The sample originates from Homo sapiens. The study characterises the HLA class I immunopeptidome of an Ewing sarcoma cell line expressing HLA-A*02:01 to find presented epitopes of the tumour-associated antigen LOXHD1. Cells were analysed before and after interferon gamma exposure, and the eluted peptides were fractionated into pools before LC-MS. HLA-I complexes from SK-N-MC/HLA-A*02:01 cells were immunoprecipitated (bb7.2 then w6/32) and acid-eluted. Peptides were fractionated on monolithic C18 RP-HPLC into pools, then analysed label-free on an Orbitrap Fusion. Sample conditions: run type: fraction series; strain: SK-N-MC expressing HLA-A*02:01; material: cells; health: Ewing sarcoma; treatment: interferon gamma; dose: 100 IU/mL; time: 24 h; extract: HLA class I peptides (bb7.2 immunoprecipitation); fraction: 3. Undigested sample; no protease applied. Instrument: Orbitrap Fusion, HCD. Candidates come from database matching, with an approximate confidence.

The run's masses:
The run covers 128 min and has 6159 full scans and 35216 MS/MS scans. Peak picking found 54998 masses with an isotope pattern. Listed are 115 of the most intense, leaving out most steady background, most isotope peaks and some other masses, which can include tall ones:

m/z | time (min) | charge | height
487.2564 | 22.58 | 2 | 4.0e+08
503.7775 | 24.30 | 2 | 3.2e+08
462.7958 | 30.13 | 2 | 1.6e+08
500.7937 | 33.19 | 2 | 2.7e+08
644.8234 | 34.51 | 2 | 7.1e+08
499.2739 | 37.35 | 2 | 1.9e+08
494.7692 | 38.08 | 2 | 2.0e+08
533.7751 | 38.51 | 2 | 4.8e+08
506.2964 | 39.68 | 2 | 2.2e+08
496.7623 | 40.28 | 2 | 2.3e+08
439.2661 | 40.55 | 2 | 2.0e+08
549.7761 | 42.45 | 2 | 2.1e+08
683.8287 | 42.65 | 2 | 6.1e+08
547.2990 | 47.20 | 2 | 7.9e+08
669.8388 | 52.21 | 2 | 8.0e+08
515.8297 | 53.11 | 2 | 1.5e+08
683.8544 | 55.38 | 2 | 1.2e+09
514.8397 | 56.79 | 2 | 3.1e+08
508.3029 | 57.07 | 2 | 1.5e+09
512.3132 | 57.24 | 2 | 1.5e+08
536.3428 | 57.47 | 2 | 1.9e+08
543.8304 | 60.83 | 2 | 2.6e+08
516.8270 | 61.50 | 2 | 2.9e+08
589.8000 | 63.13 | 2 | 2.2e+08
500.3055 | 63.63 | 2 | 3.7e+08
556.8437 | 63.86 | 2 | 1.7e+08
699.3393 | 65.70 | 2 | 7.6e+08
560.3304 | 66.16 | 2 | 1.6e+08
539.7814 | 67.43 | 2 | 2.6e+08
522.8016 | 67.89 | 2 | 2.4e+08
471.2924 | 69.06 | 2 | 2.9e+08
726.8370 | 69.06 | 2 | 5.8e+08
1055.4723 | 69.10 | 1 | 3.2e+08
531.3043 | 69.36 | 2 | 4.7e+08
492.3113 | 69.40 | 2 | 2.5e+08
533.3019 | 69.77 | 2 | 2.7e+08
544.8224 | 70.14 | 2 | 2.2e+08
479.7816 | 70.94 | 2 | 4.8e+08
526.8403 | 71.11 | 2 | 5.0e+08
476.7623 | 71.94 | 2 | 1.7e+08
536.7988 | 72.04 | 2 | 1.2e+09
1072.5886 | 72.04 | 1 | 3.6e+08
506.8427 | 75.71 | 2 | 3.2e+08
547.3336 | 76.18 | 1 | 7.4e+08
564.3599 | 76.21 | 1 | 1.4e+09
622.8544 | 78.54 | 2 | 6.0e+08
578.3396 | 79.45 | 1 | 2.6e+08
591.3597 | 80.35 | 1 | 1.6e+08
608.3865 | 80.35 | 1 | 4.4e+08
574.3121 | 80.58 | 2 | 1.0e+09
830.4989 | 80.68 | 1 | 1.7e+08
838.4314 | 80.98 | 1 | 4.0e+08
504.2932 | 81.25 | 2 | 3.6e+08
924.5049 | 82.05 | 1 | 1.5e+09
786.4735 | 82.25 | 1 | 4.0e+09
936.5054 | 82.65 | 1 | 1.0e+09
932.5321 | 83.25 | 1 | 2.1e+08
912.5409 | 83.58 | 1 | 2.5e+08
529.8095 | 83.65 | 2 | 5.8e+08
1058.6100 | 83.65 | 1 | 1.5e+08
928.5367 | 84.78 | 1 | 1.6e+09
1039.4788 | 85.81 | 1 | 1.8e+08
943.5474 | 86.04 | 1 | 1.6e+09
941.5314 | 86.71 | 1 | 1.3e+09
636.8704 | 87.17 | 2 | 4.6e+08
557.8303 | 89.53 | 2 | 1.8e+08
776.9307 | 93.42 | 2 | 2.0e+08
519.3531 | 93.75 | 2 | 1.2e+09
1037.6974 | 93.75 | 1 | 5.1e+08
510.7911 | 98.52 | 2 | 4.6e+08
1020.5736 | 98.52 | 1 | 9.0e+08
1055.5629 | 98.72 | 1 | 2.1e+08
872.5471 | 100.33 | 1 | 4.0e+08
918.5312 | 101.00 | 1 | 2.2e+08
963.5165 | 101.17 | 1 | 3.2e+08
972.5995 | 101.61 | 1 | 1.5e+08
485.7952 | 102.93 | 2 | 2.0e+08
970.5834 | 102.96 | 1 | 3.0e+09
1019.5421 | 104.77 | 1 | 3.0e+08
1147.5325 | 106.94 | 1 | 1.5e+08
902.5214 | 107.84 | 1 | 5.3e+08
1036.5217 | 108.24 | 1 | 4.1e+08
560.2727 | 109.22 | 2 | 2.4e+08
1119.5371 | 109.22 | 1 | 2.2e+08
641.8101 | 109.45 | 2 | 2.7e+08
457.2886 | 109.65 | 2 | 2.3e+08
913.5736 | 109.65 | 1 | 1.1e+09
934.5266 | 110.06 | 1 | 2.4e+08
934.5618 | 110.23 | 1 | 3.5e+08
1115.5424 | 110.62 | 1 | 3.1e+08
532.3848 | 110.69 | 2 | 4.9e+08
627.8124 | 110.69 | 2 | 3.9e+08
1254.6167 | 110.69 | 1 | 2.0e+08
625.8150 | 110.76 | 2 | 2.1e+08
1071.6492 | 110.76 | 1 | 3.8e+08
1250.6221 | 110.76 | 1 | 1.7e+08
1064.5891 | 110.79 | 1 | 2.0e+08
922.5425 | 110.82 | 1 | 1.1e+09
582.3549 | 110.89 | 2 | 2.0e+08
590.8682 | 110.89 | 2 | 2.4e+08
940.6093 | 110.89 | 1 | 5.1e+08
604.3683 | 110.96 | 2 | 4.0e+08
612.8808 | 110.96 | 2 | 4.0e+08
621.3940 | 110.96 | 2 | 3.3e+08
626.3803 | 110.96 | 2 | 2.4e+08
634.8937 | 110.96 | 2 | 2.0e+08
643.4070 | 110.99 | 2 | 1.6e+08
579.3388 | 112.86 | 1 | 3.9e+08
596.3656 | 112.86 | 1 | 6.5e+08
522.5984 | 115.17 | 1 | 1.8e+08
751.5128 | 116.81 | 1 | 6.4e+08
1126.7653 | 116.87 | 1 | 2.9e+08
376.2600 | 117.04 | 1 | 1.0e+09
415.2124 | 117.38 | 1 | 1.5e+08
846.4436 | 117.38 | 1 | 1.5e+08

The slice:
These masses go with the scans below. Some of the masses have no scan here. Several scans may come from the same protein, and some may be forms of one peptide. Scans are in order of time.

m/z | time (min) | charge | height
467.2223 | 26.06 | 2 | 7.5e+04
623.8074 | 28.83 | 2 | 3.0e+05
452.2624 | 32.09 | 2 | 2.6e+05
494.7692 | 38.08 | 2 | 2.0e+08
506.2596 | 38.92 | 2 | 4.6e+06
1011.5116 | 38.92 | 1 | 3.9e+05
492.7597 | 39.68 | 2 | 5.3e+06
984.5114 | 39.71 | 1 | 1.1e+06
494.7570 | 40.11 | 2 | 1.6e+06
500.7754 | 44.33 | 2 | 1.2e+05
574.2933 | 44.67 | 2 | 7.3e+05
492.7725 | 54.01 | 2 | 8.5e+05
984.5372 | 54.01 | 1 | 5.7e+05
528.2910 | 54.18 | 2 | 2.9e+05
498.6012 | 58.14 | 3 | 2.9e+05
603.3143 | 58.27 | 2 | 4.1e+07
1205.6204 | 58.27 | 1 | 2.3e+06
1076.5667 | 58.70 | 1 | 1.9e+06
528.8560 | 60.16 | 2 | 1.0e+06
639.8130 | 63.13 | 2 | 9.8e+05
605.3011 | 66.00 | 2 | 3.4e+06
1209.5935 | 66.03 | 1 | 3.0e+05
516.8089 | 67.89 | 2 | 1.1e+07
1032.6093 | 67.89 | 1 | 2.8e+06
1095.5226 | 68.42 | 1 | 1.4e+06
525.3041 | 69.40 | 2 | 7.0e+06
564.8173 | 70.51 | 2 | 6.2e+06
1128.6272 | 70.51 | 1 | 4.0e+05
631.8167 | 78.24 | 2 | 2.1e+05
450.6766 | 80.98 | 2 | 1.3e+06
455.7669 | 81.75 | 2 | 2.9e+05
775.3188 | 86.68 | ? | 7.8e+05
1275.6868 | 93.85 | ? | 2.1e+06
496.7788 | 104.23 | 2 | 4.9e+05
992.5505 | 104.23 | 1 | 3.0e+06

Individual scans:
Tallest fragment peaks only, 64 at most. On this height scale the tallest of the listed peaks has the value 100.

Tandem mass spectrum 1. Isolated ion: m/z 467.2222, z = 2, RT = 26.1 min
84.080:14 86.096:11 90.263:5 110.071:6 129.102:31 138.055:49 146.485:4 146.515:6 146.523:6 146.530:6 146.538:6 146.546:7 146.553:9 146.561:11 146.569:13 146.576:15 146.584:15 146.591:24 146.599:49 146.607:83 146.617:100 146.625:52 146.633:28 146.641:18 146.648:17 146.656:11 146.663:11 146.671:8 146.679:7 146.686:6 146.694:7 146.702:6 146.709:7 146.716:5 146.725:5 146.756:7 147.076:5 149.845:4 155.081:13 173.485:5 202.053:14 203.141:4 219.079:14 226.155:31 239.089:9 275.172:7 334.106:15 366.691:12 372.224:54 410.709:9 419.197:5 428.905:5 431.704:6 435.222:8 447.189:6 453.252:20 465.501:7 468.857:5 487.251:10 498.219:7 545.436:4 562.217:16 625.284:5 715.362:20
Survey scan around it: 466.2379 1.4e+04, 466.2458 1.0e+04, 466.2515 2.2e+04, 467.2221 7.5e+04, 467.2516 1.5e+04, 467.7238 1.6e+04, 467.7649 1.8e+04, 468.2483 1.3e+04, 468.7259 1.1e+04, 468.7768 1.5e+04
ID: AM[Oxidation]DLDPKGA (secure, 99%)
What each peak is:
m/z 372.22: y4
m/z 715.36: y7
m/z 562.22: b5
m/z 334.11: b3
m/z 84.08: K-NH3 immonium
m/z 219.08: b2
m/z 155.08: b2-CH4SO
m/z 86.10: L/I immonium
m/z 487.25: y5
m/z 435.22: parent-CH4SO++
m/z 275.17: y3
m/z 498.22: b5-CH4SO
m/z 431.70: y8++
m/z 447.19: b4
m/z 147.08: y2
m/z 419.20: a4

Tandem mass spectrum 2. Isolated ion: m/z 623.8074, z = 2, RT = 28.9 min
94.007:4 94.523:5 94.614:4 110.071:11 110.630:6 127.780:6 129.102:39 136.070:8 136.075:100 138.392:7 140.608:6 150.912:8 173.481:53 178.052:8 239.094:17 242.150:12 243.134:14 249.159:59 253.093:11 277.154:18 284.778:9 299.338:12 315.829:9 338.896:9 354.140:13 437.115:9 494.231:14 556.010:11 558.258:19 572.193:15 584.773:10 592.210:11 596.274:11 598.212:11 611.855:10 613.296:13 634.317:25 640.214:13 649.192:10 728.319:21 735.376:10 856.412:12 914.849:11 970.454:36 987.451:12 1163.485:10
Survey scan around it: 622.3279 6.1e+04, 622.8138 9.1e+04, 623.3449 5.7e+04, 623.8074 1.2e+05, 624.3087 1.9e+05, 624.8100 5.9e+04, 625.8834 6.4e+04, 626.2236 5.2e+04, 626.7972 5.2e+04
ID: YLNKDTHDQL (secure, 99%)
What each peak is:
m/z 136.08: Y immonium
m/z 249.16: a2
m/z 970.45: y8
m/z 634.32: b5
m/z 728.32: y6
m/z 558.26: b9++
m/z 277.15: b2
m/z 243.13: y2-NH3
m/z 494.23: b8++
m/z 354.14: int(DTH)
m/z 613.30: y5
m/z 987.45: b8
m/z 856.41: y7
m/z 242.15: y2-H2O
m/z 253.09: int(HD)
m/z 596.27: y5-NH3
m/z 110.07: H immonium
m/z 735.38: b6

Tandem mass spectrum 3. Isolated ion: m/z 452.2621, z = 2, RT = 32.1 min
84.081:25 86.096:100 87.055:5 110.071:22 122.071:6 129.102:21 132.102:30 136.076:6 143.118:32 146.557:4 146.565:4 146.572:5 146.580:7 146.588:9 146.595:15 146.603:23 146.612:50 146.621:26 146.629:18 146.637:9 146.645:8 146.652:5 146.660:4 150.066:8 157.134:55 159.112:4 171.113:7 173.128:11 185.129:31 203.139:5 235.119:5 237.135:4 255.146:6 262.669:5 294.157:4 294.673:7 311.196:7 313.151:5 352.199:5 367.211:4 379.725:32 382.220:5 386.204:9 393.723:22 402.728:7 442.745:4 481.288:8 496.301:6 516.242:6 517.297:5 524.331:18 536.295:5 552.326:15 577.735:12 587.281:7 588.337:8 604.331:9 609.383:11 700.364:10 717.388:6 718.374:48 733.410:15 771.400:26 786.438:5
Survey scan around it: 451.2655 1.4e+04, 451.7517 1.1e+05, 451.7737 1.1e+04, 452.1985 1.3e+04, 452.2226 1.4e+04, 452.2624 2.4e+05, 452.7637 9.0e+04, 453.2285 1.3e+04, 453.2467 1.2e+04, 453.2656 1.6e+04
ID: GLGPRAPHV (secure, 99%)
What each peak is:
m/z 86.10: L/I immonium
m/z 143.12: a2
m/z 110.07: H immonium
m/z 393.72: b8++
m/z 524.33: a6
m/z 733.41: y7
m/z 552.33: b6
m/z 481.29: b5
m/z 171.11: b2
m/z 255.15: y2
m/z 352.20: y3
m/z 786.44: b8
m/z 382.22: int(GPRA)
m/z 237.14: y2-H2O
m/z 367.21: y7++
Further peaks fit a co-eluting peptide: ALNSKDAAL, charge 2, m/z 451.75; its peaks: y1 132.10, b2 185.13, y2 203.14, b4 386.20, y5 517.30, y6 604.33, b7 700.36, y7 718.37, b8 771.40

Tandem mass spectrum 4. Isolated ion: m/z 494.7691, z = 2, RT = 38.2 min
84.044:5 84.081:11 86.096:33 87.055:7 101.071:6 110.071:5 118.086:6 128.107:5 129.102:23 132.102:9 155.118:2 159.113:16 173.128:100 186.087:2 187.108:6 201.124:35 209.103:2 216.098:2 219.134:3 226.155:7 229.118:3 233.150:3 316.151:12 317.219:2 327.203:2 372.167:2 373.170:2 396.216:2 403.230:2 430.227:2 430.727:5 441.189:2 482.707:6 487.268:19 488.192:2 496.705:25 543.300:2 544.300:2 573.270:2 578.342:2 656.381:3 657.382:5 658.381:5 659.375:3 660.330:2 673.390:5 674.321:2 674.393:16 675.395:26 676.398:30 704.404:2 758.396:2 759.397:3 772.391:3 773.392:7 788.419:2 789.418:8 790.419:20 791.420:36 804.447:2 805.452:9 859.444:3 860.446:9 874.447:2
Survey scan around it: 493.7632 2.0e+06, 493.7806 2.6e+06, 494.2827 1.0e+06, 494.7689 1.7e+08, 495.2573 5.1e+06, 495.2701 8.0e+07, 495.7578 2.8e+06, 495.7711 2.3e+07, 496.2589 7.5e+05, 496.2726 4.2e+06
ID: SLDGAQTVVV (uncertain, 45%)
What each peak is:
m/z 173.13: a2
m/z 201.12: b2
m/z 86.10: L/I immonium
m/z 316.15: b3
m/z 101.07: Q immonium
m/z 118.09: y1
m/z 673.39: y7
m/z 84.04: Q-NH3 immonium
m/z 772.39: b8
m/z 373.17: b4
m/z 788.42: y8

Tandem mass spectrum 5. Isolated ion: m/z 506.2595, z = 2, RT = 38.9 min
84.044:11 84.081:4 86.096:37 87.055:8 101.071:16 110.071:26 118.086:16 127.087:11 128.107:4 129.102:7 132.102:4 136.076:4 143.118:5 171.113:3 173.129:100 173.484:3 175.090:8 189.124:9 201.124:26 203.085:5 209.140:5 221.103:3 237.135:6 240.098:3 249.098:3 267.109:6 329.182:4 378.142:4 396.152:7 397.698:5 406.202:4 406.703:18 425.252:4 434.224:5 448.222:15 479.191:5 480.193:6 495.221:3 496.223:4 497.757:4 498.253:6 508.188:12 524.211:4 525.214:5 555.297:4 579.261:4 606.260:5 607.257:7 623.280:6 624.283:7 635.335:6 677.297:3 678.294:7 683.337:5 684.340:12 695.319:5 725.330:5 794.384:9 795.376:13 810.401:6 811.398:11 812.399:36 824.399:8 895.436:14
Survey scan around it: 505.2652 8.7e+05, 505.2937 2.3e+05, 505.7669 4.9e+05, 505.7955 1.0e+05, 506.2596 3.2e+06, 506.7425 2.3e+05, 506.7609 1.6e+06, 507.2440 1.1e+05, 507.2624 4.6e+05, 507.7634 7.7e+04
ID: SLQEEHVAV (secure, 99%)
What each peak is:
m/z 173.13: a2
m/z 86.10: L/I immonium
m/z 110.07: H immonium
m/z 201.12: b2
m/z 118.09: y1
m/z 101.07: Q immonium
m/z 811.40: y7
m/z 84.04: E-H2O immonium
m/z 189.12: y2
m/z 396.15: int(EEH)
m/z 237.14: int(HV)
m/z 267.11: int(EH)
m/z 683.34: y6
m/z 209.14: int(HV-CO)
m/z 329.18: b3
m/z 524.21: int(QEEH)
m/z 378.14: int(EEH-H2O)
m/z 406.20: y7++
m/z 425.25: y4
m/z 249.10: int(EH-H2O)
m/z 171.11: y2-H2O
m/z 495.22: int(EEHV)

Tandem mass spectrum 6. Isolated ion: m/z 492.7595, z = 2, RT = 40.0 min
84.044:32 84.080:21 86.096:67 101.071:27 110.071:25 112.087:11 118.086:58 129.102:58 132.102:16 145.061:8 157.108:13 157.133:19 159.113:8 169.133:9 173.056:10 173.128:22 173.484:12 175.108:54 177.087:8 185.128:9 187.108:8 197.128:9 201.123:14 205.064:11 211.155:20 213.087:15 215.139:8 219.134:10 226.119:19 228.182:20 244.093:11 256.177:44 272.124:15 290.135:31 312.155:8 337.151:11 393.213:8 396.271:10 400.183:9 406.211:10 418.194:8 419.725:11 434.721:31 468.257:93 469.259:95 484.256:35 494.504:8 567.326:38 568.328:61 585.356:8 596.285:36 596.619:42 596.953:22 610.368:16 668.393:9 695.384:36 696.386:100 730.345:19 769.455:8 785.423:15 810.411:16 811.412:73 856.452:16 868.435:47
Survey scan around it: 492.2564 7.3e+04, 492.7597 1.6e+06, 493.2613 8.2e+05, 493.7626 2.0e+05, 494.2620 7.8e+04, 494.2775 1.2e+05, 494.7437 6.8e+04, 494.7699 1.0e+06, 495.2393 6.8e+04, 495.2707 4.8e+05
ID: RVPDVQDGV (secure, 99%)
What each peak is:
m/z 468.26: b4
m/z 118.09: y1
m/z 175.11: y2
m/z 256.18: b2
m/z 567.33: b5
m/z 695.38: b6
m/z 84.04: Q-NH3 immonium
m/z 290.14: y3
m/z 101.07: Q immonium
m/z 228.18: a2
m/z 226.12: b4-NH3++
m/z 810.41: b7
m/z 272.12: y3-H2O
m/z 112.09: R-NH3 immonium
m/z 400.18: y4-H2O
m/z 418.19: y4
m/z 312.16: int(VPD)

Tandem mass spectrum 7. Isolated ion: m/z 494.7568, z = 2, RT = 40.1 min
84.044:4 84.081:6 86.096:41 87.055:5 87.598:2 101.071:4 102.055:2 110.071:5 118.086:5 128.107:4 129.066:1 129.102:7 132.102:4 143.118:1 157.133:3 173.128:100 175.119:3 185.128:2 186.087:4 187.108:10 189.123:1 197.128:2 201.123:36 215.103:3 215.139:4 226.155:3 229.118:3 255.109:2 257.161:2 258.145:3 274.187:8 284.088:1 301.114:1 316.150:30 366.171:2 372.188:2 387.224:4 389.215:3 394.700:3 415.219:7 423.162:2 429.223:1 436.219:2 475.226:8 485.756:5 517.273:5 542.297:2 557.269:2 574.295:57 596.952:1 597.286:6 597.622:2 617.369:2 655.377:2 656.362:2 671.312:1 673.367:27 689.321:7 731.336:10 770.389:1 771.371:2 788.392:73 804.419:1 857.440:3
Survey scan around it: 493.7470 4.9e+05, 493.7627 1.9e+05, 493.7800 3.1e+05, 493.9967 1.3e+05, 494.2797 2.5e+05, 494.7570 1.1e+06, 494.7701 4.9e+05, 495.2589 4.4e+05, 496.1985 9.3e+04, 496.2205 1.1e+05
ID: SLDVGQDRV (secure, 99%)
What each peak is:
m/z 173.13: a2
m/z 788.39: y7
m/z 574.30: y5
m/z 86.10: L/I immonium
m/z 201.12: b2
m/z 316.15: b3
m/z 673.37: y6
m/z 187.11: int(DV-CO)
m/z 274.19: y2
m/z 415.22: b4
m/z 517.27: y4
m/z 485.76: parent-H2O++
m/z 118.09: y1
m/z 387.22: a4
m/z 101.07: Q immonium
m/z 84.04: Q-NH3 immonium
m/z 186.09: int(GQ)
m/z 389.22: y3
m/z 229.12: int(LD)
m/z 215.10: int(DV)
m/z 394.70: y7++
m/z 557.27: y5-NH3
m/z 771.37: y7-NH3
m/z 257.16: y2-NH3
m/z 436.22: b8++
m/z 372.19: y3-NH3
m/z 301.11: int(GQD)

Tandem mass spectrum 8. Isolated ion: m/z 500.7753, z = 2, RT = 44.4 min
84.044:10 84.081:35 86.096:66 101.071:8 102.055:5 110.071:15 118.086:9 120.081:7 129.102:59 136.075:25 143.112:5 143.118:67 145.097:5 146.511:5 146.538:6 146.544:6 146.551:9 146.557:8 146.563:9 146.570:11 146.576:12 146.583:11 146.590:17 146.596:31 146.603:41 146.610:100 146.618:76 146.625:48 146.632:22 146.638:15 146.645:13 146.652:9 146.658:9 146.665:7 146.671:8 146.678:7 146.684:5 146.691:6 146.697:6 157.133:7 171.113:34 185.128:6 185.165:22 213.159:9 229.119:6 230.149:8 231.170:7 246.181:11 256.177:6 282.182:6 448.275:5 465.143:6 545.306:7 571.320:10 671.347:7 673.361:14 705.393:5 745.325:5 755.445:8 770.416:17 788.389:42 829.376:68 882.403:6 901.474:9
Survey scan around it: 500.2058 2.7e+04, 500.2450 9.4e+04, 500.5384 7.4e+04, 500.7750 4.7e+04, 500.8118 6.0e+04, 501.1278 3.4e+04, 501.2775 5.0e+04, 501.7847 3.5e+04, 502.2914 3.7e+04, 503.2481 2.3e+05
ID: VLDQLRGEA (favoured, 80%)
What each peak is:
m/z 86.10: L/I immonium
m/z 788.39: y7
m/z 185.17: a2
m/z 673.36: y6
m/z 84.04: E-H2O immonium
m/z 213.16: b2
m/z 901.47: y8
m/z 101.07: Q immonium
m/z 545.31: y5
m/z 102.06: E immonium

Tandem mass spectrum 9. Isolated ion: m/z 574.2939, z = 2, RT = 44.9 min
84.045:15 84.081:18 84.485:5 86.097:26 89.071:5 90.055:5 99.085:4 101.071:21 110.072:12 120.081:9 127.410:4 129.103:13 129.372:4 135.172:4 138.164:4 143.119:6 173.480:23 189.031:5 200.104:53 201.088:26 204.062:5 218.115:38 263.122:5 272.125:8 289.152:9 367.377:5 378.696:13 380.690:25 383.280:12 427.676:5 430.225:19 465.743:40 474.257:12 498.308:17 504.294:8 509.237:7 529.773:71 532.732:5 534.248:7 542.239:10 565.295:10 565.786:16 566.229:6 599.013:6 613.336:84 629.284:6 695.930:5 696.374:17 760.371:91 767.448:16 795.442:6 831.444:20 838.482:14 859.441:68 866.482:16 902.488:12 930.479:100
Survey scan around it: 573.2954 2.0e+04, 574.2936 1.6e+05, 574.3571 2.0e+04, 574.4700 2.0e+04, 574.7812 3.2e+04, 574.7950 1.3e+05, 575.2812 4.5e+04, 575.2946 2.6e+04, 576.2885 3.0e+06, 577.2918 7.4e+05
ID: RLIDDM[Oxidation]VAQA (secure, 99%)
What each peak is:
m/z 930.48: b8
m/z 760.37: b6
m/z 613.34: b5
m/z 529.77: b9++
m/z 859.44: b7
m/z 200.10: y2-H2O
m/z 465.74: b8++
m/z 218.12: y2
m/z 86.10: L/I immonium
m/z 201.09: y2-NH3
m/z 380.69: b6++
m/z 101.07: Q immonium
m/z 831.44: a7
m/z 430.23: b7++
m/z 498.31: b4
m/z 696.37: b6-CH4SO
m/z 866.48: b8-CH4SO
m/z 565.79: parent-NH3++
m/z 84.05: Q-NH3 immonium
m/z 383.28: b3
m/z 902.49: a8
m/z 565.30: parent-H2O++
m/z 289.15: y3
m/z 272.13: y3-NH3
m/z 795.44: b7-CH4SO
m/z 90.06: y1

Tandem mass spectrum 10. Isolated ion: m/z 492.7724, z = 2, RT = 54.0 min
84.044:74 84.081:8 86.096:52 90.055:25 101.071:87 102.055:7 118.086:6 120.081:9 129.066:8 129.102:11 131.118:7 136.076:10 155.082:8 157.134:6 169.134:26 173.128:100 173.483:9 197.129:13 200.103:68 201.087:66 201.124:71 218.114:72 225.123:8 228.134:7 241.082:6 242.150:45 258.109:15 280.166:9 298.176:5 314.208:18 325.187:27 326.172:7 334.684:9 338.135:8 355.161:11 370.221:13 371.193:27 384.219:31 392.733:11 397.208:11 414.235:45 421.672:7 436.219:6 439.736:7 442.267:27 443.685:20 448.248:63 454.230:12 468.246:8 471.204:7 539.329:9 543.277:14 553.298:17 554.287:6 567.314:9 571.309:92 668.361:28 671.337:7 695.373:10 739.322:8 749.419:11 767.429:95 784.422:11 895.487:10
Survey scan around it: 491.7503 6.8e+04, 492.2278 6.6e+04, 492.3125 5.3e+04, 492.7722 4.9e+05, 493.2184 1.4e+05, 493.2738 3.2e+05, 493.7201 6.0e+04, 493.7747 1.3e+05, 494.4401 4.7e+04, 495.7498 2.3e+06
ID: TVLQEPVQA (secure, 99%)
What each peak is:
m/z 173.13: a2
m/z 767.43: b7
m/z 571.31: b5
m/z 101.07: Q immonium
m/z 84.04: E-H2O immonium
m/z 218.11: y2
m/z 201.12: b2
m/z 200.10: y2-H2O
m/z 201.09: y2-NH3
m/z 86.10: L/I immonium
m/z 414.24: y4
m/z 242.15: int(LQ)
m/z 668.36: b6
m/z 371.19: int(LQE)
m/z 442.27: b4
m/z 325.19: int(PVQ)
m/z 169.13: int(PV-CO)
m/z 90.06: y1
m/z 314.21: b3
m/z 553.30: b5-H2O
m/z 258.11: int(QE)
m/z 543.28: y5
m/z 197.13: int(PV)
m/z 454.23: int(QEPV)
m/z 397.21: y4-NH3
m/z 355.16: int(QEP)
m/z 784.42: y7
m/z 749.42: b7-H2O
m/z 895.49: b8
m/z 468.25: int(LQEP)
m/z 102.06: E immonium
m/z 671.34: y6
m/z 326.17: int(EPV)
m/z 228.13: int(VQ)
m/z 554.29: b5-NH3

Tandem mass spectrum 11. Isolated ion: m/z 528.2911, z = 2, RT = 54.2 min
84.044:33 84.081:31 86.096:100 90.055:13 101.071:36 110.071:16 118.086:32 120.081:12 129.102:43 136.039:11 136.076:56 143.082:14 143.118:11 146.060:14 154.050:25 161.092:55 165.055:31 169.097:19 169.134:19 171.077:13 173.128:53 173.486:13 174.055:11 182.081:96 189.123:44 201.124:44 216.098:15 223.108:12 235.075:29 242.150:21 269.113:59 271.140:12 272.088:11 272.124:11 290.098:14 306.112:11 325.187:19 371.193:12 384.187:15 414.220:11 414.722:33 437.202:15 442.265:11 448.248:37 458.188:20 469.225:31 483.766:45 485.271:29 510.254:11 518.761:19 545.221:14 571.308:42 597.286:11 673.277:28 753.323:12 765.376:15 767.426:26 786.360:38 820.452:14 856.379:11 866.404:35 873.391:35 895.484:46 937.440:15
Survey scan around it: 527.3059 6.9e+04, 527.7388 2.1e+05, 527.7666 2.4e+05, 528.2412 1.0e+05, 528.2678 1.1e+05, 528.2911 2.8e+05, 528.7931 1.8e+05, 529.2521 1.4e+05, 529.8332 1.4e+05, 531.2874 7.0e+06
Compared with scan 10, this peptide measures about 71.04 Da heavier. Recurring here: scan 10's b2, b4, b5, b7, b8 and y1. Moved by the same mass: that scan's y4 to 485.27 (y5 here).
ID: TVLQEPVQAA (secure, 99%)
What each peak is:
m/z 86.10: L/I immonium
m/z 161.09: y2
m/z 173.13: a2
m/z 895.48: b8
m/z 201.12: b2
m/z 571.31: b5
m/z 101.07: Q immonium
m/z 84.04: E-H2O immonium
m/z 485.27: y5
m/z 767.43: b7
m/z 325.19: int(PVQ)
m/z 143.08: y2-H2O
m/z 90.06: y1
m/z 271.14: y3-H2O
m/z 371.19: y4-NH3
m/z 442.27: b4
m/z 272.12: y3-NH3
m/z 597.29: y6-NH3
Further peaks fit a co-eluting peptide: SSDPASQLSY, charge 2, m/z 527.74; its peaks: y1 182.08, y2 269.11, b3 290.10, b5 458.19, y4 510.25, b6 545.22, b7 673.28, y7 765.38, b8 786.36, b9 873.39

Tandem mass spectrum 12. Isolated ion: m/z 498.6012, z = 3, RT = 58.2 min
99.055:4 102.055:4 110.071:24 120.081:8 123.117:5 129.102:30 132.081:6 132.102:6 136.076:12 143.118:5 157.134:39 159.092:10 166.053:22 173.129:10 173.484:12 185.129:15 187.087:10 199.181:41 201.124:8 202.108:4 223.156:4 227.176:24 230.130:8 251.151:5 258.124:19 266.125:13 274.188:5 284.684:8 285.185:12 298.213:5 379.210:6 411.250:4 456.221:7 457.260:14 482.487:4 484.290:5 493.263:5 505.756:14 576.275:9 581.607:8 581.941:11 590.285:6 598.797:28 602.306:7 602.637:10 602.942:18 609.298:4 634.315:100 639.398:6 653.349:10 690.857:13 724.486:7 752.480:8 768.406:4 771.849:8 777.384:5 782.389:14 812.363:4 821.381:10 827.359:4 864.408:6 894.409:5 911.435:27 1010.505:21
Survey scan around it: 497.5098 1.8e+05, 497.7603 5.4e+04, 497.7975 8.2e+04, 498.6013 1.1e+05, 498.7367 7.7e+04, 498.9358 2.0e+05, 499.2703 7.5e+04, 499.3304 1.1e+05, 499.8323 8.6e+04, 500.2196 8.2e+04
ID: LLAWVEENQHRV (secure, 99%)
What each peak is:
m/z 634.32: y10++
m/z 199.18: a2
m/z 157.13: int(LA-CO)
m/z 598.80: y9++
m/z 911.44: y7
m/z 110.07: H immonium
m/z 227.18: b2
m/z 1010.51: y8
m/z 258.12: int(AW)
m/z 185.13: int(LA)
m/z 782.39: y6
m/z 505.76: y8++
m/z 266.13: int(QH)
m/z 690.86: y11++
m/z 159.09: W immonium
m/z 653.35: y5
m/z 230.13: int(AW-CO)
m/z 456.22: y7++
m/z 590.29: y9-NH3++
m/z 274.19: y2
m/z 298.21: b3
m/z 484.29: b4
m/z 894.41: y7-NH3
m/z 102.06: E immonium
m/z 411.25: y3

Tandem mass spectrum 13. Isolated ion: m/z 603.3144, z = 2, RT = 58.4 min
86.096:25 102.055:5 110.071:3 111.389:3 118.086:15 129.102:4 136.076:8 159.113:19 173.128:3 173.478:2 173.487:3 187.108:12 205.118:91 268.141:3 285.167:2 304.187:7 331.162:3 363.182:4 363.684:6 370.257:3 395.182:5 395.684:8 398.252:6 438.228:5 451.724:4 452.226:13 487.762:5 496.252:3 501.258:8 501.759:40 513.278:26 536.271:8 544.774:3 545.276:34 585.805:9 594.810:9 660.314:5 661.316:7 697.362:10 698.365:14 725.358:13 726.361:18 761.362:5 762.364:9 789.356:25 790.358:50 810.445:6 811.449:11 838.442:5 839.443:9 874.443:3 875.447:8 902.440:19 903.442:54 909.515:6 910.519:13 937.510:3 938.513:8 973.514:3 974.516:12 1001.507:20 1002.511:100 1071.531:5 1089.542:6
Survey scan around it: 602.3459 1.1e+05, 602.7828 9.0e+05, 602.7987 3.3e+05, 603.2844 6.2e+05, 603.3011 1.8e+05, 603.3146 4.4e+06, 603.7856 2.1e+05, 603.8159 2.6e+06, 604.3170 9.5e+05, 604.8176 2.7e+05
ID: RQLDM[Oxidation]ELVSV (secure, 99%)
What each peak is:
m/z 205.12: y2
m/z 903.44: y8-H2O
m/z 790.36: y7-H2O
m/z 513.28: b4
m/z 789.36: b6
m/z 86.10: L/I immonium
m/z 1001.51: b8
m/z 902.44: b7
m/z 118.09: y1
m/z 725.36: b6-CH4SO
m/z 187.11: y2-H2O
m/z 501.26: b8++
m/z 304.19: y3
m/z 398.25: b3
m/z 838.44: b7-CH4SO
m/z 761.36: a6
m/z 660.31: b5
m/z 395.18: b6++
m/z 102.06: E immonium
m/z 451.72: b7++
m/z 496.25: b4-NH3
m/z 874.44: a7
m/z 544.77: b9++
m/z 937.51: b8-CH4SO
m/z 268.14: b2-NH3
m/z 973.51: a8
m/z 370.26: a3
m/z 285.17: b2

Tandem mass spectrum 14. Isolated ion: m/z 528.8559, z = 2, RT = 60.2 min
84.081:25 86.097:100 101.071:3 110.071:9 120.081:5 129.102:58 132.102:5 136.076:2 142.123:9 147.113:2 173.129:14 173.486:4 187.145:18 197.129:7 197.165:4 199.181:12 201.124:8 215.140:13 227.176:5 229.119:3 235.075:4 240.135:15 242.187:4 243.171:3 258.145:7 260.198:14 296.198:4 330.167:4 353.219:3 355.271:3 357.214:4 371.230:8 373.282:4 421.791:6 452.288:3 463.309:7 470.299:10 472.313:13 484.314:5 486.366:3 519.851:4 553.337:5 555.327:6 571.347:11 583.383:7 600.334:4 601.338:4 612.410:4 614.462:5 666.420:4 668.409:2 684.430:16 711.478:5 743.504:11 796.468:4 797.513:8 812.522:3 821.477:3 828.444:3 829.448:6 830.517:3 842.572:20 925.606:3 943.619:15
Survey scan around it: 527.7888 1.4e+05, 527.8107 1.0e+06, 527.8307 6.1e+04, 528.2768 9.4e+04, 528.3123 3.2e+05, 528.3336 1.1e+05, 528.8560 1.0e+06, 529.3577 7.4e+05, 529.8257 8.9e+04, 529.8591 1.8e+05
ID: ITVEKIIKI (secure, 99%)
What each peak is:
m/z 86.10: L/I immonium
m/z 84.08: K-NH3 immonium
m/z 842.57: y7
m/z 187.15: a2
m/z 684.43: b6
m/z 240.14: int(EK-H2O)
m/z 943.62: y8
m/z 173.13: int(TV-CO)
m/z 260.20: y2
m/z 215.14: b2
m/z 472.31: y8++
m/z 199.18: int(II-CO)
m/z 743.50: y6
m/z 571.35: b5
m/z 470.30: int(VEKI)
m/z 371.23: int(EKI)
m/z 201.12: int(TV)
m/z 797.51: b7
m/z 197.13: b2-H2O
m/z 463.31: b8++
m/z 258.15: int(EK)
m/z 421.79: y7++
m/z 227.18: int(II)
m/z 614.46: y5
m/z 132.10: y1
m/z 553.34: b5-H2O
m/z 484.31: int(EKII)
m/z 296.20: b3-H2O
m/z 519.85: parent-H2O++
m/z 242.19: y2-H2O
m/z 373.28: y3
m/z 330.17: int(TVE)
m/z 357.21: int(VEK)
m/z 666.42: b6-H2O
m/z 229.12: int(VE)
m/z 243.17: y2-NH3
m/z 353.22: int(EKI-H2O)
m/z 925.61: b8
m/z 355.27: y3-H2O
m/z 486.37: y4

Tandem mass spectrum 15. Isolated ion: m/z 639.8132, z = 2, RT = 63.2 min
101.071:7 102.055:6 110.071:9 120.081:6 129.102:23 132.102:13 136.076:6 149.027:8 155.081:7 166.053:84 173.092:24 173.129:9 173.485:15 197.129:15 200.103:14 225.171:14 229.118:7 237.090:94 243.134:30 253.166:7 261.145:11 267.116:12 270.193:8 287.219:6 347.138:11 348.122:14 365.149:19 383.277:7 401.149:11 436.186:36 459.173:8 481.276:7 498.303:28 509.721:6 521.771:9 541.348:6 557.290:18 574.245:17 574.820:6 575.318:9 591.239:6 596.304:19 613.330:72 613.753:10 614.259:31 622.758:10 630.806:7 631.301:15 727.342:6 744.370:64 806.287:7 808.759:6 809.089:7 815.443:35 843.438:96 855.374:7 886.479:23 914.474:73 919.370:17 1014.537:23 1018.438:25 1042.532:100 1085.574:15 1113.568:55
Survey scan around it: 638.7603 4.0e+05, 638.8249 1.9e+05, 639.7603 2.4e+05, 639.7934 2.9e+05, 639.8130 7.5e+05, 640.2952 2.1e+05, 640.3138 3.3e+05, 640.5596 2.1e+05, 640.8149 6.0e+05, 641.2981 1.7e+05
Relative to scan 9, this peptide measures about 131.04 Da heavier. The peaks in common include scan 9's b3, b4 and b5.
ID: RLIDDMVAQAM[Oxidation] (secure, 99%)
What each peak is:
m/z 1042.53: b9
m/z 843.44: b7
m/z 237.09: y2
m/z 166.05: y1
m/z 914.47: b8
m/z 613.33: b5
m/z 744.37: b6
m/z 1113.57: b10
m/z 436.19: y4
m/z 815.44: a7
m/z 498.30: b4
m/z 173.09: y2-CH4SO
m/z 886.48: a8
m/z 1014.54: a9
m/z 365.15: y3
m/z 596.30: b5-NH3
m/z 557.29: b10++
m/z 1085.57: a10
m/z 631.30: parent-NH3++
m/z 348.12: y3-NH3
m/z 200.10: int(AQ)
m/z 347.14: y3-H2O
m/z 521.77: b9++
m/z 270.19: b2
m/z 481.28: b4-NH3
m/z 253.17: b2-NH3
m/z 229.12: int(ID)
m/z 383.28: b3
m/z 101.07: Q immonium
m/z 630.81: parent-H2O++
m/z 102.06: y1-CH4SO
m/z 727.34: b6-NH3

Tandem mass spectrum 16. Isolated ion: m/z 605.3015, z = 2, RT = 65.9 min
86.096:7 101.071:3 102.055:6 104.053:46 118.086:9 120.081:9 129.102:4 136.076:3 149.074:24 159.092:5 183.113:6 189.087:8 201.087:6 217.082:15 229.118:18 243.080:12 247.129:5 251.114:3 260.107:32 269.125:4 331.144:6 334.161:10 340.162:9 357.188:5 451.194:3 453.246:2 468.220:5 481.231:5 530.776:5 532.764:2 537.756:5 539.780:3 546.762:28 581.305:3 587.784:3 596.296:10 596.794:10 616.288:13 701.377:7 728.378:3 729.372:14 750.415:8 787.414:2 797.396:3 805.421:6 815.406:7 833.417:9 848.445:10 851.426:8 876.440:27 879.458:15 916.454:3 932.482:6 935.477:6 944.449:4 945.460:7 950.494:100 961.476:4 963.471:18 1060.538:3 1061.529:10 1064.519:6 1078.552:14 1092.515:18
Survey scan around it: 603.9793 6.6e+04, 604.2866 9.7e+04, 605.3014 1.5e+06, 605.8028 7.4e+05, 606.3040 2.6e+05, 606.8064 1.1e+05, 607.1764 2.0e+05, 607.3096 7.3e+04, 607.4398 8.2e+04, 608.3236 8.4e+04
ID: MQAERIFSEV (secure, 99%)
What each peak is:
m/z 950.49: y8
m/z 104.05: M immonium
m/z 260.11: b2
m/z 546.76: b9++
m/z 876.44: b7
m/z 963.47: b8
m/z 1092.52: b9
m/z 229.12: y2-H2O
m/z 879.46: y7
m/z 217.08: int(SE)
m/z 1078.55: y9
m/z 729.37: b6
m/z 616.29: b5
m/z 243.08: b2-NH3
m/z 1061.53: y9-NH3
m/z 334.16: y3
m/z 596.79: parent-H2O++ iso1
m/z 596.30: parent-H2O++
m/z 848.45: a7
m/z 118.09: y1
m/z 120.08: F immonium
m/z 750.42: y6
m/z 189.09: int(SE-CO)
m/z 701.38: a6
m/z 86.10: L/I immonium
m/z 945.46: b8-H2O
m/z 102.06: E immonium
m/z 935.48: a8
m/z 932.48: y8-H2O
m/z 331.14: b3
m/z 201.09: int(AE)
m/z 1064.52: a9
m/z 530.78: y9-H2O++
m/z 357.19: int(AER)
m/z 247.13: y2
m/z 537.76: b9-H2O++
m/z 481.23: y4
m/z 101.07: Q immonium
m/z 539.78: y9++
m/z 1060.54: y9-H2O

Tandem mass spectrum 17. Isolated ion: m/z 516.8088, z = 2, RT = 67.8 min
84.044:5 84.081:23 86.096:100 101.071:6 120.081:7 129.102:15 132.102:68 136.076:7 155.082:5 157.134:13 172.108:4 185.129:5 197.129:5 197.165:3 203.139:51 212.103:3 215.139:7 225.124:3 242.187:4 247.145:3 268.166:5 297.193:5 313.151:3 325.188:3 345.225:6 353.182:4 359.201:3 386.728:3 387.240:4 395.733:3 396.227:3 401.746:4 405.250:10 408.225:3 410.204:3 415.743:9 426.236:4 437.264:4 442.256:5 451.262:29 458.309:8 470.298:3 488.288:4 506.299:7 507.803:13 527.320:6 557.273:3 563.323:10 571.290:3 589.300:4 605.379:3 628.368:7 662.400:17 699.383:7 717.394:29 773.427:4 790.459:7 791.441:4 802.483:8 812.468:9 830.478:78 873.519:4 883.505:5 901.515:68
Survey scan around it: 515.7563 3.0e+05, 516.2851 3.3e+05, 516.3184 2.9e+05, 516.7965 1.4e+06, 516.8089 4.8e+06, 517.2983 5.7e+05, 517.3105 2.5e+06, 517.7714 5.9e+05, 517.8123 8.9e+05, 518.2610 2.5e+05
ID: KLYTGPGLAI (secure, 99%)
What each peak is:
m/z 86.10: L/I immonium
m/z 830.48: b8
m/z 901.52: b9
m/z 132.10: y1
m/z 203.14: y2
m/z 717.39: b7
m/z 451.26: b9++
m/z 84.08: K-NH3 immonium
m/z 507.80: parent-H2O++
m/z 563.32: b5
m/z 405.25: b3
m/z 415.74: b8++
m/z 812.47: b8-H2O
m/z 802.48: a8
m/z 628.37: y7
m/z 699.38: b7-H2O
m/z 506.30: b4
m/z 136.08: Y immonium
m/z 527.32: y6
m/z 155.08: int(GP)
m/z 442.26: b9-H2O++
m/z 185.13: y2-H2O
m/z 268.17: int(PGL)
m/z 883.51: b9-H2O
m/z 242.19: b2
m/z 773.43: y8-H2O
m/z 873.52: a9
m/z 387.24: b3-H2O
m/z 488.29: b4-H2O
m/z 212.10: int(GPG)
m/z 325.19: int(GPGL)
m/z 470.30: y5
m/z 313.15: int(TGPG)
m/z 359.20: b7++
Further peaks fit a co-eluting peptide: ELQGFIARV, charge 2, m/z 516.80; its peaks: y3 345.23, y4 458.31, y5 605.38, y6 662.40, y7 790.46

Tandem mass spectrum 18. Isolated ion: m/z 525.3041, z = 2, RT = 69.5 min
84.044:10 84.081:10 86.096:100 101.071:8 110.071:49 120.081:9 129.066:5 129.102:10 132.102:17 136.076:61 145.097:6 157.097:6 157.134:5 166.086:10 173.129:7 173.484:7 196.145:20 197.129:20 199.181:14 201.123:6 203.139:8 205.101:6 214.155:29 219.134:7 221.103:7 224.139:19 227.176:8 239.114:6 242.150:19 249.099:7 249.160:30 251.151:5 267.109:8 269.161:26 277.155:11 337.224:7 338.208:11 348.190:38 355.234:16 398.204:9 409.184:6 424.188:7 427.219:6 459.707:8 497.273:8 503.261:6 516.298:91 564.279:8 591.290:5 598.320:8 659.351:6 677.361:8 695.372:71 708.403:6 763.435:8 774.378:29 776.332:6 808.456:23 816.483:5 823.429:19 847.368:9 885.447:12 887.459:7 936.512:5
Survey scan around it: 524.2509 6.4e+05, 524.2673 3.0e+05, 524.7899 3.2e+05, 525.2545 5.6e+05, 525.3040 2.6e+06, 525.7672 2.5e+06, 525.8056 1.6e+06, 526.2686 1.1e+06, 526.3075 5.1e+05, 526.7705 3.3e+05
ID: QLLPTVEHL (secure, 99%)
What each peak is:
m/z 86.10: L/I immonium
m/z 516.30: parent-H2O++
m/z 695.37: y6
m/z 110.07: H immonium
m/z 348.19: y6++
m/z 214.16: a2
m/z 269.16: y2
m/z 808.46: y7
m/z 242.15: b2
m/z 224.14: b2-H2O
m/z 132.10: y1
m/z 355.23: b3
m/z 199.18: int(LL-CO)
m/z 338.21: b3-NH3
m/z 84.04: E-H2O immonium
m/z 398.20: y3
m/z 227.18: int(LL)
m/z 598.32: y5
m/z 564.28: int(PTVEH)
m/z 497.27: y4
m/z 267.11: int(EH)
m/z 677.36: y6-H2O
m/z 763.44: b7-H2O
m/z 101.07: a1
m/z 173.13: int(TV-CO)
m/z 337.22: b3-H2O
m/z 249.10: int(EH-H2O)
m/z 239.11: int(EH-CO)
m/z 201.12: int(TV)
m/z 427.22: int(PTVE)
m/z 251.15: y2-H2O
Further peaks fit a co-eluting peptide: YLDGVHTVF, charge 2, m/z 525.77; its peaks: y1 166.09, b2 277.16, y4 503.26, y6 659.35, y7 774.38, b8 885.45, y8 887.46

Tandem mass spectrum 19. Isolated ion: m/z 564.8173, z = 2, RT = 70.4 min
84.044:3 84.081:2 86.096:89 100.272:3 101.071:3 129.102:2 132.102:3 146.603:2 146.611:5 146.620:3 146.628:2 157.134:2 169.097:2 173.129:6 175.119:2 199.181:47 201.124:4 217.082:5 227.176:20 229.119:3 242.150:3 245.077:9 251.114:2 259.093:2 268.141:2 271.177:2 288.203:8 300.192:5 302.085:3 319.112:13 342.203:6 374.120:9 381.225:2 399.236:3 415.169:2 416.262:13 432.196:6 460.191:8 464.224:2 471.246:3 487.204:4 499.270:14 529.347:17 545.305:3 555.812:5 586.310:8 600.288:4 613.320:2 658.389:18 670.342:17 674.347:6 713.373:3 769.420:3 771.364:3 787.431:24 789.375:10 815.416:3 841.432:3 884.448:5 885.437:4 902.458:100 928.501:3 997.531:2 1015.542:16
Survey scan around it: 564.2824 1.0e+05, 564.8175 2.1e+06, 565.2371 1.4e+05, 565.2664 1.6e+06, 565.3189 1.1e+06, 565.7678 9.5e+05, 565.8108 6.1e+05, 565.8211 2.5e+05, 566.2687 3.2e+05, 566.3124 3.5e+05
ID: LLDEELQRL (secure, 99%)
What each peak is:
m/z 902.46: y7
m/z 86.10: L/I immonium
m/z 199.18: a2
m/z 787.43: y6
m/z 227.18: b2
m/z 658.39: y5
m/z 529.35: y4
m/z 1015.54: y8
m/z 499.27: b8++
m/z 416.26: y3
m/z 245.08: int(DE)
m/z 374.12: int(DEE)
m/z 288.20: y2
m/z 342.20: b3
m/z 555.81: parent-H2O++
m/z 217.08: int(DE-CO)
m/z 884.45: y7-H2O
m/z 201.12: int(LD-CO)
m/z 600.29: b5
m/z 885.44: y7-NH3
m/z 487.20: int(LDEE)
m/z 229.12: int(LD)
m/z 132.10: y1
m/z 769.42: y6-H2O
m/z 841.43: b7
m/z 84.04: E-H2O immonium
m/z 399.24: y3-NH3
m/z 101.07: Q immonium
m/z 713.37: b6
m/z 471.25: b4
m/z 242.15: int(LQ)
m/z 259.09: int(EE)
m/z 271.18: y2-NH3
m/z 997.53: b8

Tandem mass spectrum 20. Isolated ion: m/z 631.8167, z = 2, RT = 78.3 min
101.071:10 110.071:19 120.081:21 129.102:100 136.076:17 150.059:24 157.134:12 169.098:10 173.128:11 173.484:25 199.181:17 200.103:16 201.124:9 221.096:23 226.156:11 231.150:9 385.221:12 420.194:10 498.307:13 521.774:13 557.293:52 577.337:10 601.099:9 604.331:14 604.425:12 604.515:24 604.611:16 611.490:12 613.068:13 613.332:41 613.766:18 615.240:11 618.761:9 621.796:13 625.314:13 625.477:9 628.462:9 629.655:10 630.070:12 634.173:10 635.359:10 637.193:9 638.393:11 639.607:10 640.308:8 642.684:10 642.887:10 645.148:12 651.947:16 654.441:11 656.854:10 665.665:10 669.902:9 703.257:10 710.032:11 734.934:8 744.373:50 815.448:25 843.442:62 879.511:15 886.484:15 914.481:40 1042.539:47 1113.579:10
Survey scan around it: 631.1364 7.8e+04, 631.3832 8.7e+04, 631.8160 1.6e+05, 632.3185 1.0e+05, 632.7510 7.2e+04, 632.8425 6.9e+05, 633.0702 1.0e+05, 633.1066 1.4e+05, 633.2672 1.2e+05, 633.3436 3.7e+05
Compared with scan 15, this peptide measures about 15.99 Da lighter. Recurring here: that scan's b5, b6, b7, b8, b9, b9++, b10 and b10++. Moved by the same mass: that scan's y1 to 150.06, y2 to 221.10, y4 to 420.19.
ID: RLIDDMVAQAM (secure, 99%)
What each peak is:
m/z 843.44: b7
m/z 557.29: b10++
m/z 744.37: b6
m/z 1042.54: b9
m/z 613.33: b5
m/z 914.48: b8
m/z 815.45: a7
m/z 150.06: y1
m/z 221.10: y2
m/z 886.48: a8
m/z 521.77: b9++
m/z 498.31: b4
m/z 420.19: y4
m/z 1113.58: b10
m/z 101.07: Q immonium

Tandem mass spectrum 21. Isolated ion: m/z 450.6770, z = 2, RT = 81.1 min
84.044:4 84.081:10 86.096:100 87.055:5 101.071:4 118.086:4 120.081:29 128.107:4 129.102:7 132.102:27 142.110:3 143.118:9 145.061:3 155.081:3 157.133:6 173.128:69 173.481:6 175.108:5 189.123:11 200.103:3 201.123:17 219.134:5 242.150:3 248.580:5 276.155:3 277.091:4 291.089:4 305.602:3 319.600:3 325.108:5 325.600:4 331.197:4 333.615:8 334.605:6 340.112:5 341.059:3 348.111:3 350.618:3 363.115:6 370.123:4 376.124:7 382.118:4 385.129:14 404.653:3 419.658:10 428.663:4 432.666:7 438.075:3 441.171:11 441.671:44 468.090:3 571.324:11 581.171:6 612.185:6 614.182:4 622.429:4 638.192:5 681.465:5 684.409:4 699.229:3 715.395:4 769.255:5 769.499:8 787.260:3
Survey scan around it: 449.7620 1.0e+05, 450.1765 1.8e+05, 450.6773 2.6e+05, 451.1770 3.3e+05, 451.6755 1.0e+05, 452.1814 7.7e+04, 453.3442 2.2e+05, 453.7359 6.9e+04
ID: ASCSEM[Oxidation]SGL (probable, 85%)
What each peak is:
m/z 86.10: L/I immonium
m/z 441.67: parent-H2O++
m/z 132.10: y1
m/z 189.12: y2
m/z 769.26: b8
m/z 84.04: E-H2O immonium
m/z 276.16: y3

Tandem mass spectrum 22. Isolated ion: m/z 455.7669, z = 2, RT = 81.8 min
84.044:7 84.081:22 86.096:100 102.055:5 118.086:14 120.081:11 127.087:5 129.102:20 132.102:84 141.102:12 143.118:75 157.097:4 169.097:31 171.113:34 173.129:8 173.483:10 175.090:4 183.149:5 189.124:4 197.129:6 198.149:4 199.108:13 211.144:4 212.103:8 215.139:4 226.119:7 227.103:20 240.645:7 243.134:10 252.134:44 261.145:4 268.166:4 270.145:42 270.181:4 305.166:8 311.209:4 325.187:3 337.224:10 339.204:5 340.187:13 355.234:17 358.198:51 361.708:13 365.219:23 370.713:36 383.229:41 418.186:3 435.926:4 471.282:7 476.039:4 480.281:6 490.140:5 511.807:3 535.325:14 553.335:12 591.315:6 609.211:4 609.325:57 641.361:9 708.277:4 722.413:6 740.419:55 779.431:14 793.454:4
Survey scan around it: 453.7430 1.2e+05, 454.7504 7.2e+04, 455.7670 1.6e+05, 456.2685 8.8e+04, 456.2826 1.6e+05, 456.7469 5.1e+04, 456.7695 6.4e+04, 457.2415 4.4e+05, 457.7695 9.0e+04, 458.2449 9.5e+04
ID: AVPATLPEL (secure, 99%)
What each peak is:
m/z 86.10: L/I immonium
m/z 132.10: y1
m/z 143.12: a2
m/z 609.33: int(PATLPE)
m/z 740.42: y7
m/z 358.20: y3
m/z 252.13: int(PAT-H2O)
m/z 270.15: int(PAT)
m/z 383.23: int(PATL)
m/z 171.11: b2
m/z 169.10: int(PA)
m/z 227.10: int(PE)
m/z 535.33: b6-H2O
m/z 779.43: b8
m/z 199.11: int(PE-CO)
m/z 340.19: y3-H2O
m/z 553.34: b6
m/z 141.10: int(PA-CO)
m/z 243.13: y2-H2O
m/z 84.04: E-H2O immonium
m/z 471.28: y4
m/z 480.28: int(PATLP)
m/z 197.13: int(VP)
m/z 722.41: y7-H2O
m/z 183.15: int(LP-CO)
m/z 102.06: E immonium
m/z 339.20: b4
m/z 261.15: y2
m/z 211.14: int(LP)
m/z 215.14: int(TL)
m/z 311.21: a4
m/z 268.17: b3

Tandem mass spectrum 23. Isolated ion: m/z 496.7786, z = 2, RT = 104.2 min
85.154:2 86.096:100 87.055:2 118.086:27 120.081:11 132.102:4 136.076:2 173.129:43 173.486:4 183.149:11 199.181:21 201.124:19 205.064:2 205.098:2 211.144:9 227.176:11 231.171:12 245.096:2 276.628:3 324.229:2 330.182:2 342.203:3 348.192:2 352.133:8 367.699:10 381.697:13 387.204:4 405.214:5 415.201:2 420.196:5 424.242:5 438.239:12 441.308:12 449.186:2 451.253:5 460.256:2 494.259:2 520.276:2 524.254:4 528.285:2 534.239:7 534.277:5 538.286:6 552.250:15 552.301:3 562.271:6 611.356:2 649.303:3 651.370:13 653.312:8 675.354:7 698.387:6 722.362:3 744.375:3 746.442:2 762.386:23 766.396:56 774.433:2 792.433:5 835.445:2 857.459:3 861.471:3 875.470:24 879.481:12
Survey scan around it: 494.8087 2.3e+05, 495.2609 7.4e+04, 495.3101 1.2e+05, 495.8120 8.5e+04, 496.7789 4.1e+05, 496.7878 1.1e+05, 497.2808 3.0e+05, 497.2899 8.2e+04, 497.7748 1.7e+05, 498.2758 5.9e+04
ID: SLFGM[Oxidation]PLIV (secure, 99%)
What each peak is:
m/z 86.10: L/I immonium
m/z 173.13: a2
m/z 118.09: y1
m/z 875.47: b8
m/z 762.39: b7
m/z 199.18: int(LI-CO)
m/z 201.12: b2
m/z 552.25: b5
m/z 231.17: y2
m/z 441.31: y4
m/z 227.18: int(LI)
m/z 120.08: F immonium
m/z 183.15: int(PL-CO)
m/z 211.14: int(PL)
m/z 352.13: int(FGM[Oxidation])
m/z 534.24: b5-H2O
m/z 698.39: b7-CH4SO
m/z 792.43: y7
m/z 405.21: b4
m/z 387.20: b4-H2O
m/z 524.25: a5
m/z 744.38: b7-H2O
m/z 649.30: b6
m/z 857.46: b8-H2O
m/z 205.06: int(GM[Oxidation])
m/z 415.20: int(GM[Oxidation]PL)
m/z 205.10: int(FG)
m/z 324.23: int(PLI)
m/z 449.19: int(FGM[Oxidation]P)
m/z 348.19: b3
m/z 245.10: int(M[Oxidation]P)
m/z 330.18: b3-H2O

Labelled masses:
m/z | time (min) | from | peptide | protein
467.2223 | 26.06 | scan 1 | AM[Oxidation]DLDPKGA | CDC27
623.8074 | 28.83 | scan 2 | YLNKDTHDQL | PLEC
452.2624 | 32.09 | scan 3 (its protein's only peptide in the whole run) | GLGPRAPHV | FAM8A1 (rests on one peptide)
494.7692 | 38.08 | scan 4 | SLDGAQTVVV (only a guess) | MUC5AC, if the peptide is right
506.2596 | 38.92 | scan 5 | SLQEEHVAV | PLEC
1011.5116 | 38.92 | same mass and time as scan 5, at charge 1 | SLQEEHVAV | PLEC
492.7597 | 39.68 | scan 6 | RVPDVQDGV | PLEC
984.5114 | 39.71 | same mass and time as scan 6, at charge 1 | RVPDVQDGV | PLEC
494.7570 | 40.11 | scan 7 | SLDVGQDRV | COL6A3
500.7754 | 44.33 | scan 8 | VLDQLRGEA (uncertain) | PLEC, if the peptide is right
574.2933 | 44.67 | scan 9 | RLIDDM[Oxidation]VAQA | IDH1
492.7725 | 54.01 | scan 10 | TVLQEPVQA | CDC27
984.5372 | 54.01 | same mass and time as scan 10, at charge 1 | TVLQEPVQA | CDC27
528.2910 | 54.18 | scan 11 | TVLQEPVQAA | CDC27
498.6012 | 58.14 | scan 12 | LLAWVEENQHRV | PLEC
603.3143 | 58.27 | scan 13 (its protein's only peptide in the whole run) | RQLDM[Oxidation]ELVSV | RCOR1 (rests on one peptide)
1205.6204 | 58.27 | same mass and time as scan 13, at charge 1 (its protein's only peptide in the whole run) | RQLDM[Oxidation]ELVSV | RCOR1 (rests on one peptide)
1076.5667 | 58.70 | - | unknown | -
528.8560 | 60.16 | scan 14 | ITVEKIIKI | PLEC
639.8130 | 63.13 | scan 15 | RLIDDMVAQAM[Oxidation] | IDH1
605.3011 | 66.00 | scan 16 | MQAERIFSEV | CDC27
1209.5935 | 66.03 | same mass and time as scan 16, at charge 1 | MQAERIFSEV | CDC27
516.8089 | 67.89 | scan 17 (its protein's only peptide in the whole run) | KLYTGPGLAI | ZNF207 (rests on one peptide)
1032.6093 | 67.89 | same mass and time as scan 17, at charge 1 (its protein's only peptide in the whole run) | KLYTGPGLAI | ZNF207 (rests on one peptide)
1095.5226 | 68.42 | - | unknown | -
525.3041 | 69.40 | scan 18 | QLLPTVEHL | SUN1
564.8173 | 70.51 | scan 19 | LLDEELQRL | PLEC
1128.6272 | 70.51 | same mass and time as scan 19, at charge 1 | LLDEELQRL | PLEC
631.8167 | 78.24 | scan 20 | RLIDDMVAQAM | IDH1
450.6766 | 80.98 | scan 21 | ASCSEM[Oxidation]SGL | MUC5AC
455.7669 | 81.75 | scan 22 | AVPATLPEL | PLEC
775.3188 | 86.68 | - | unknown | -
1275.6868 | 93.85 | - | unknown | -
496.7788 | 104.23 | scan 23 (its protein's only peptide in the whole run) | SLFGM[Oxidation]PLIV | USP6 (or a close relative) (rests on one peptide)
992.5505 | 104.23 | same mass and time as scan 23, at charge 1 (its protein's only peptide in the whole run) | SLFGM[Oxidation]PLIV | USP6 (or a close relative) (rests on one peptide)

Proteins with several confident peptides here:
- Scans 1, 10, 11 and 16: 4 peptides of Cell division cycle protein 27 homolog (CDC27, P30260). These scans cover residues 2-11, 516-525 and 763-771 of its 824 residues.
- Scans 2, 5, 6, 12, 14, 19 and 22: 7 peptides of Plectin (PLEC, Q15149). These scans cover residues 401-409, 665-676, 1254-1262, 1732-1740, 2341-2349, 3087-3095 and 3965-3974 of its 4684 residues. Scan 8 may belong here too.
- Scans 9, 15 and 20: 2 peptides of Isocitrate dehydrogenase [NADP] cytoplasmic (IDH1, O75874). These scans cover residues 249-259 of its 414 residues.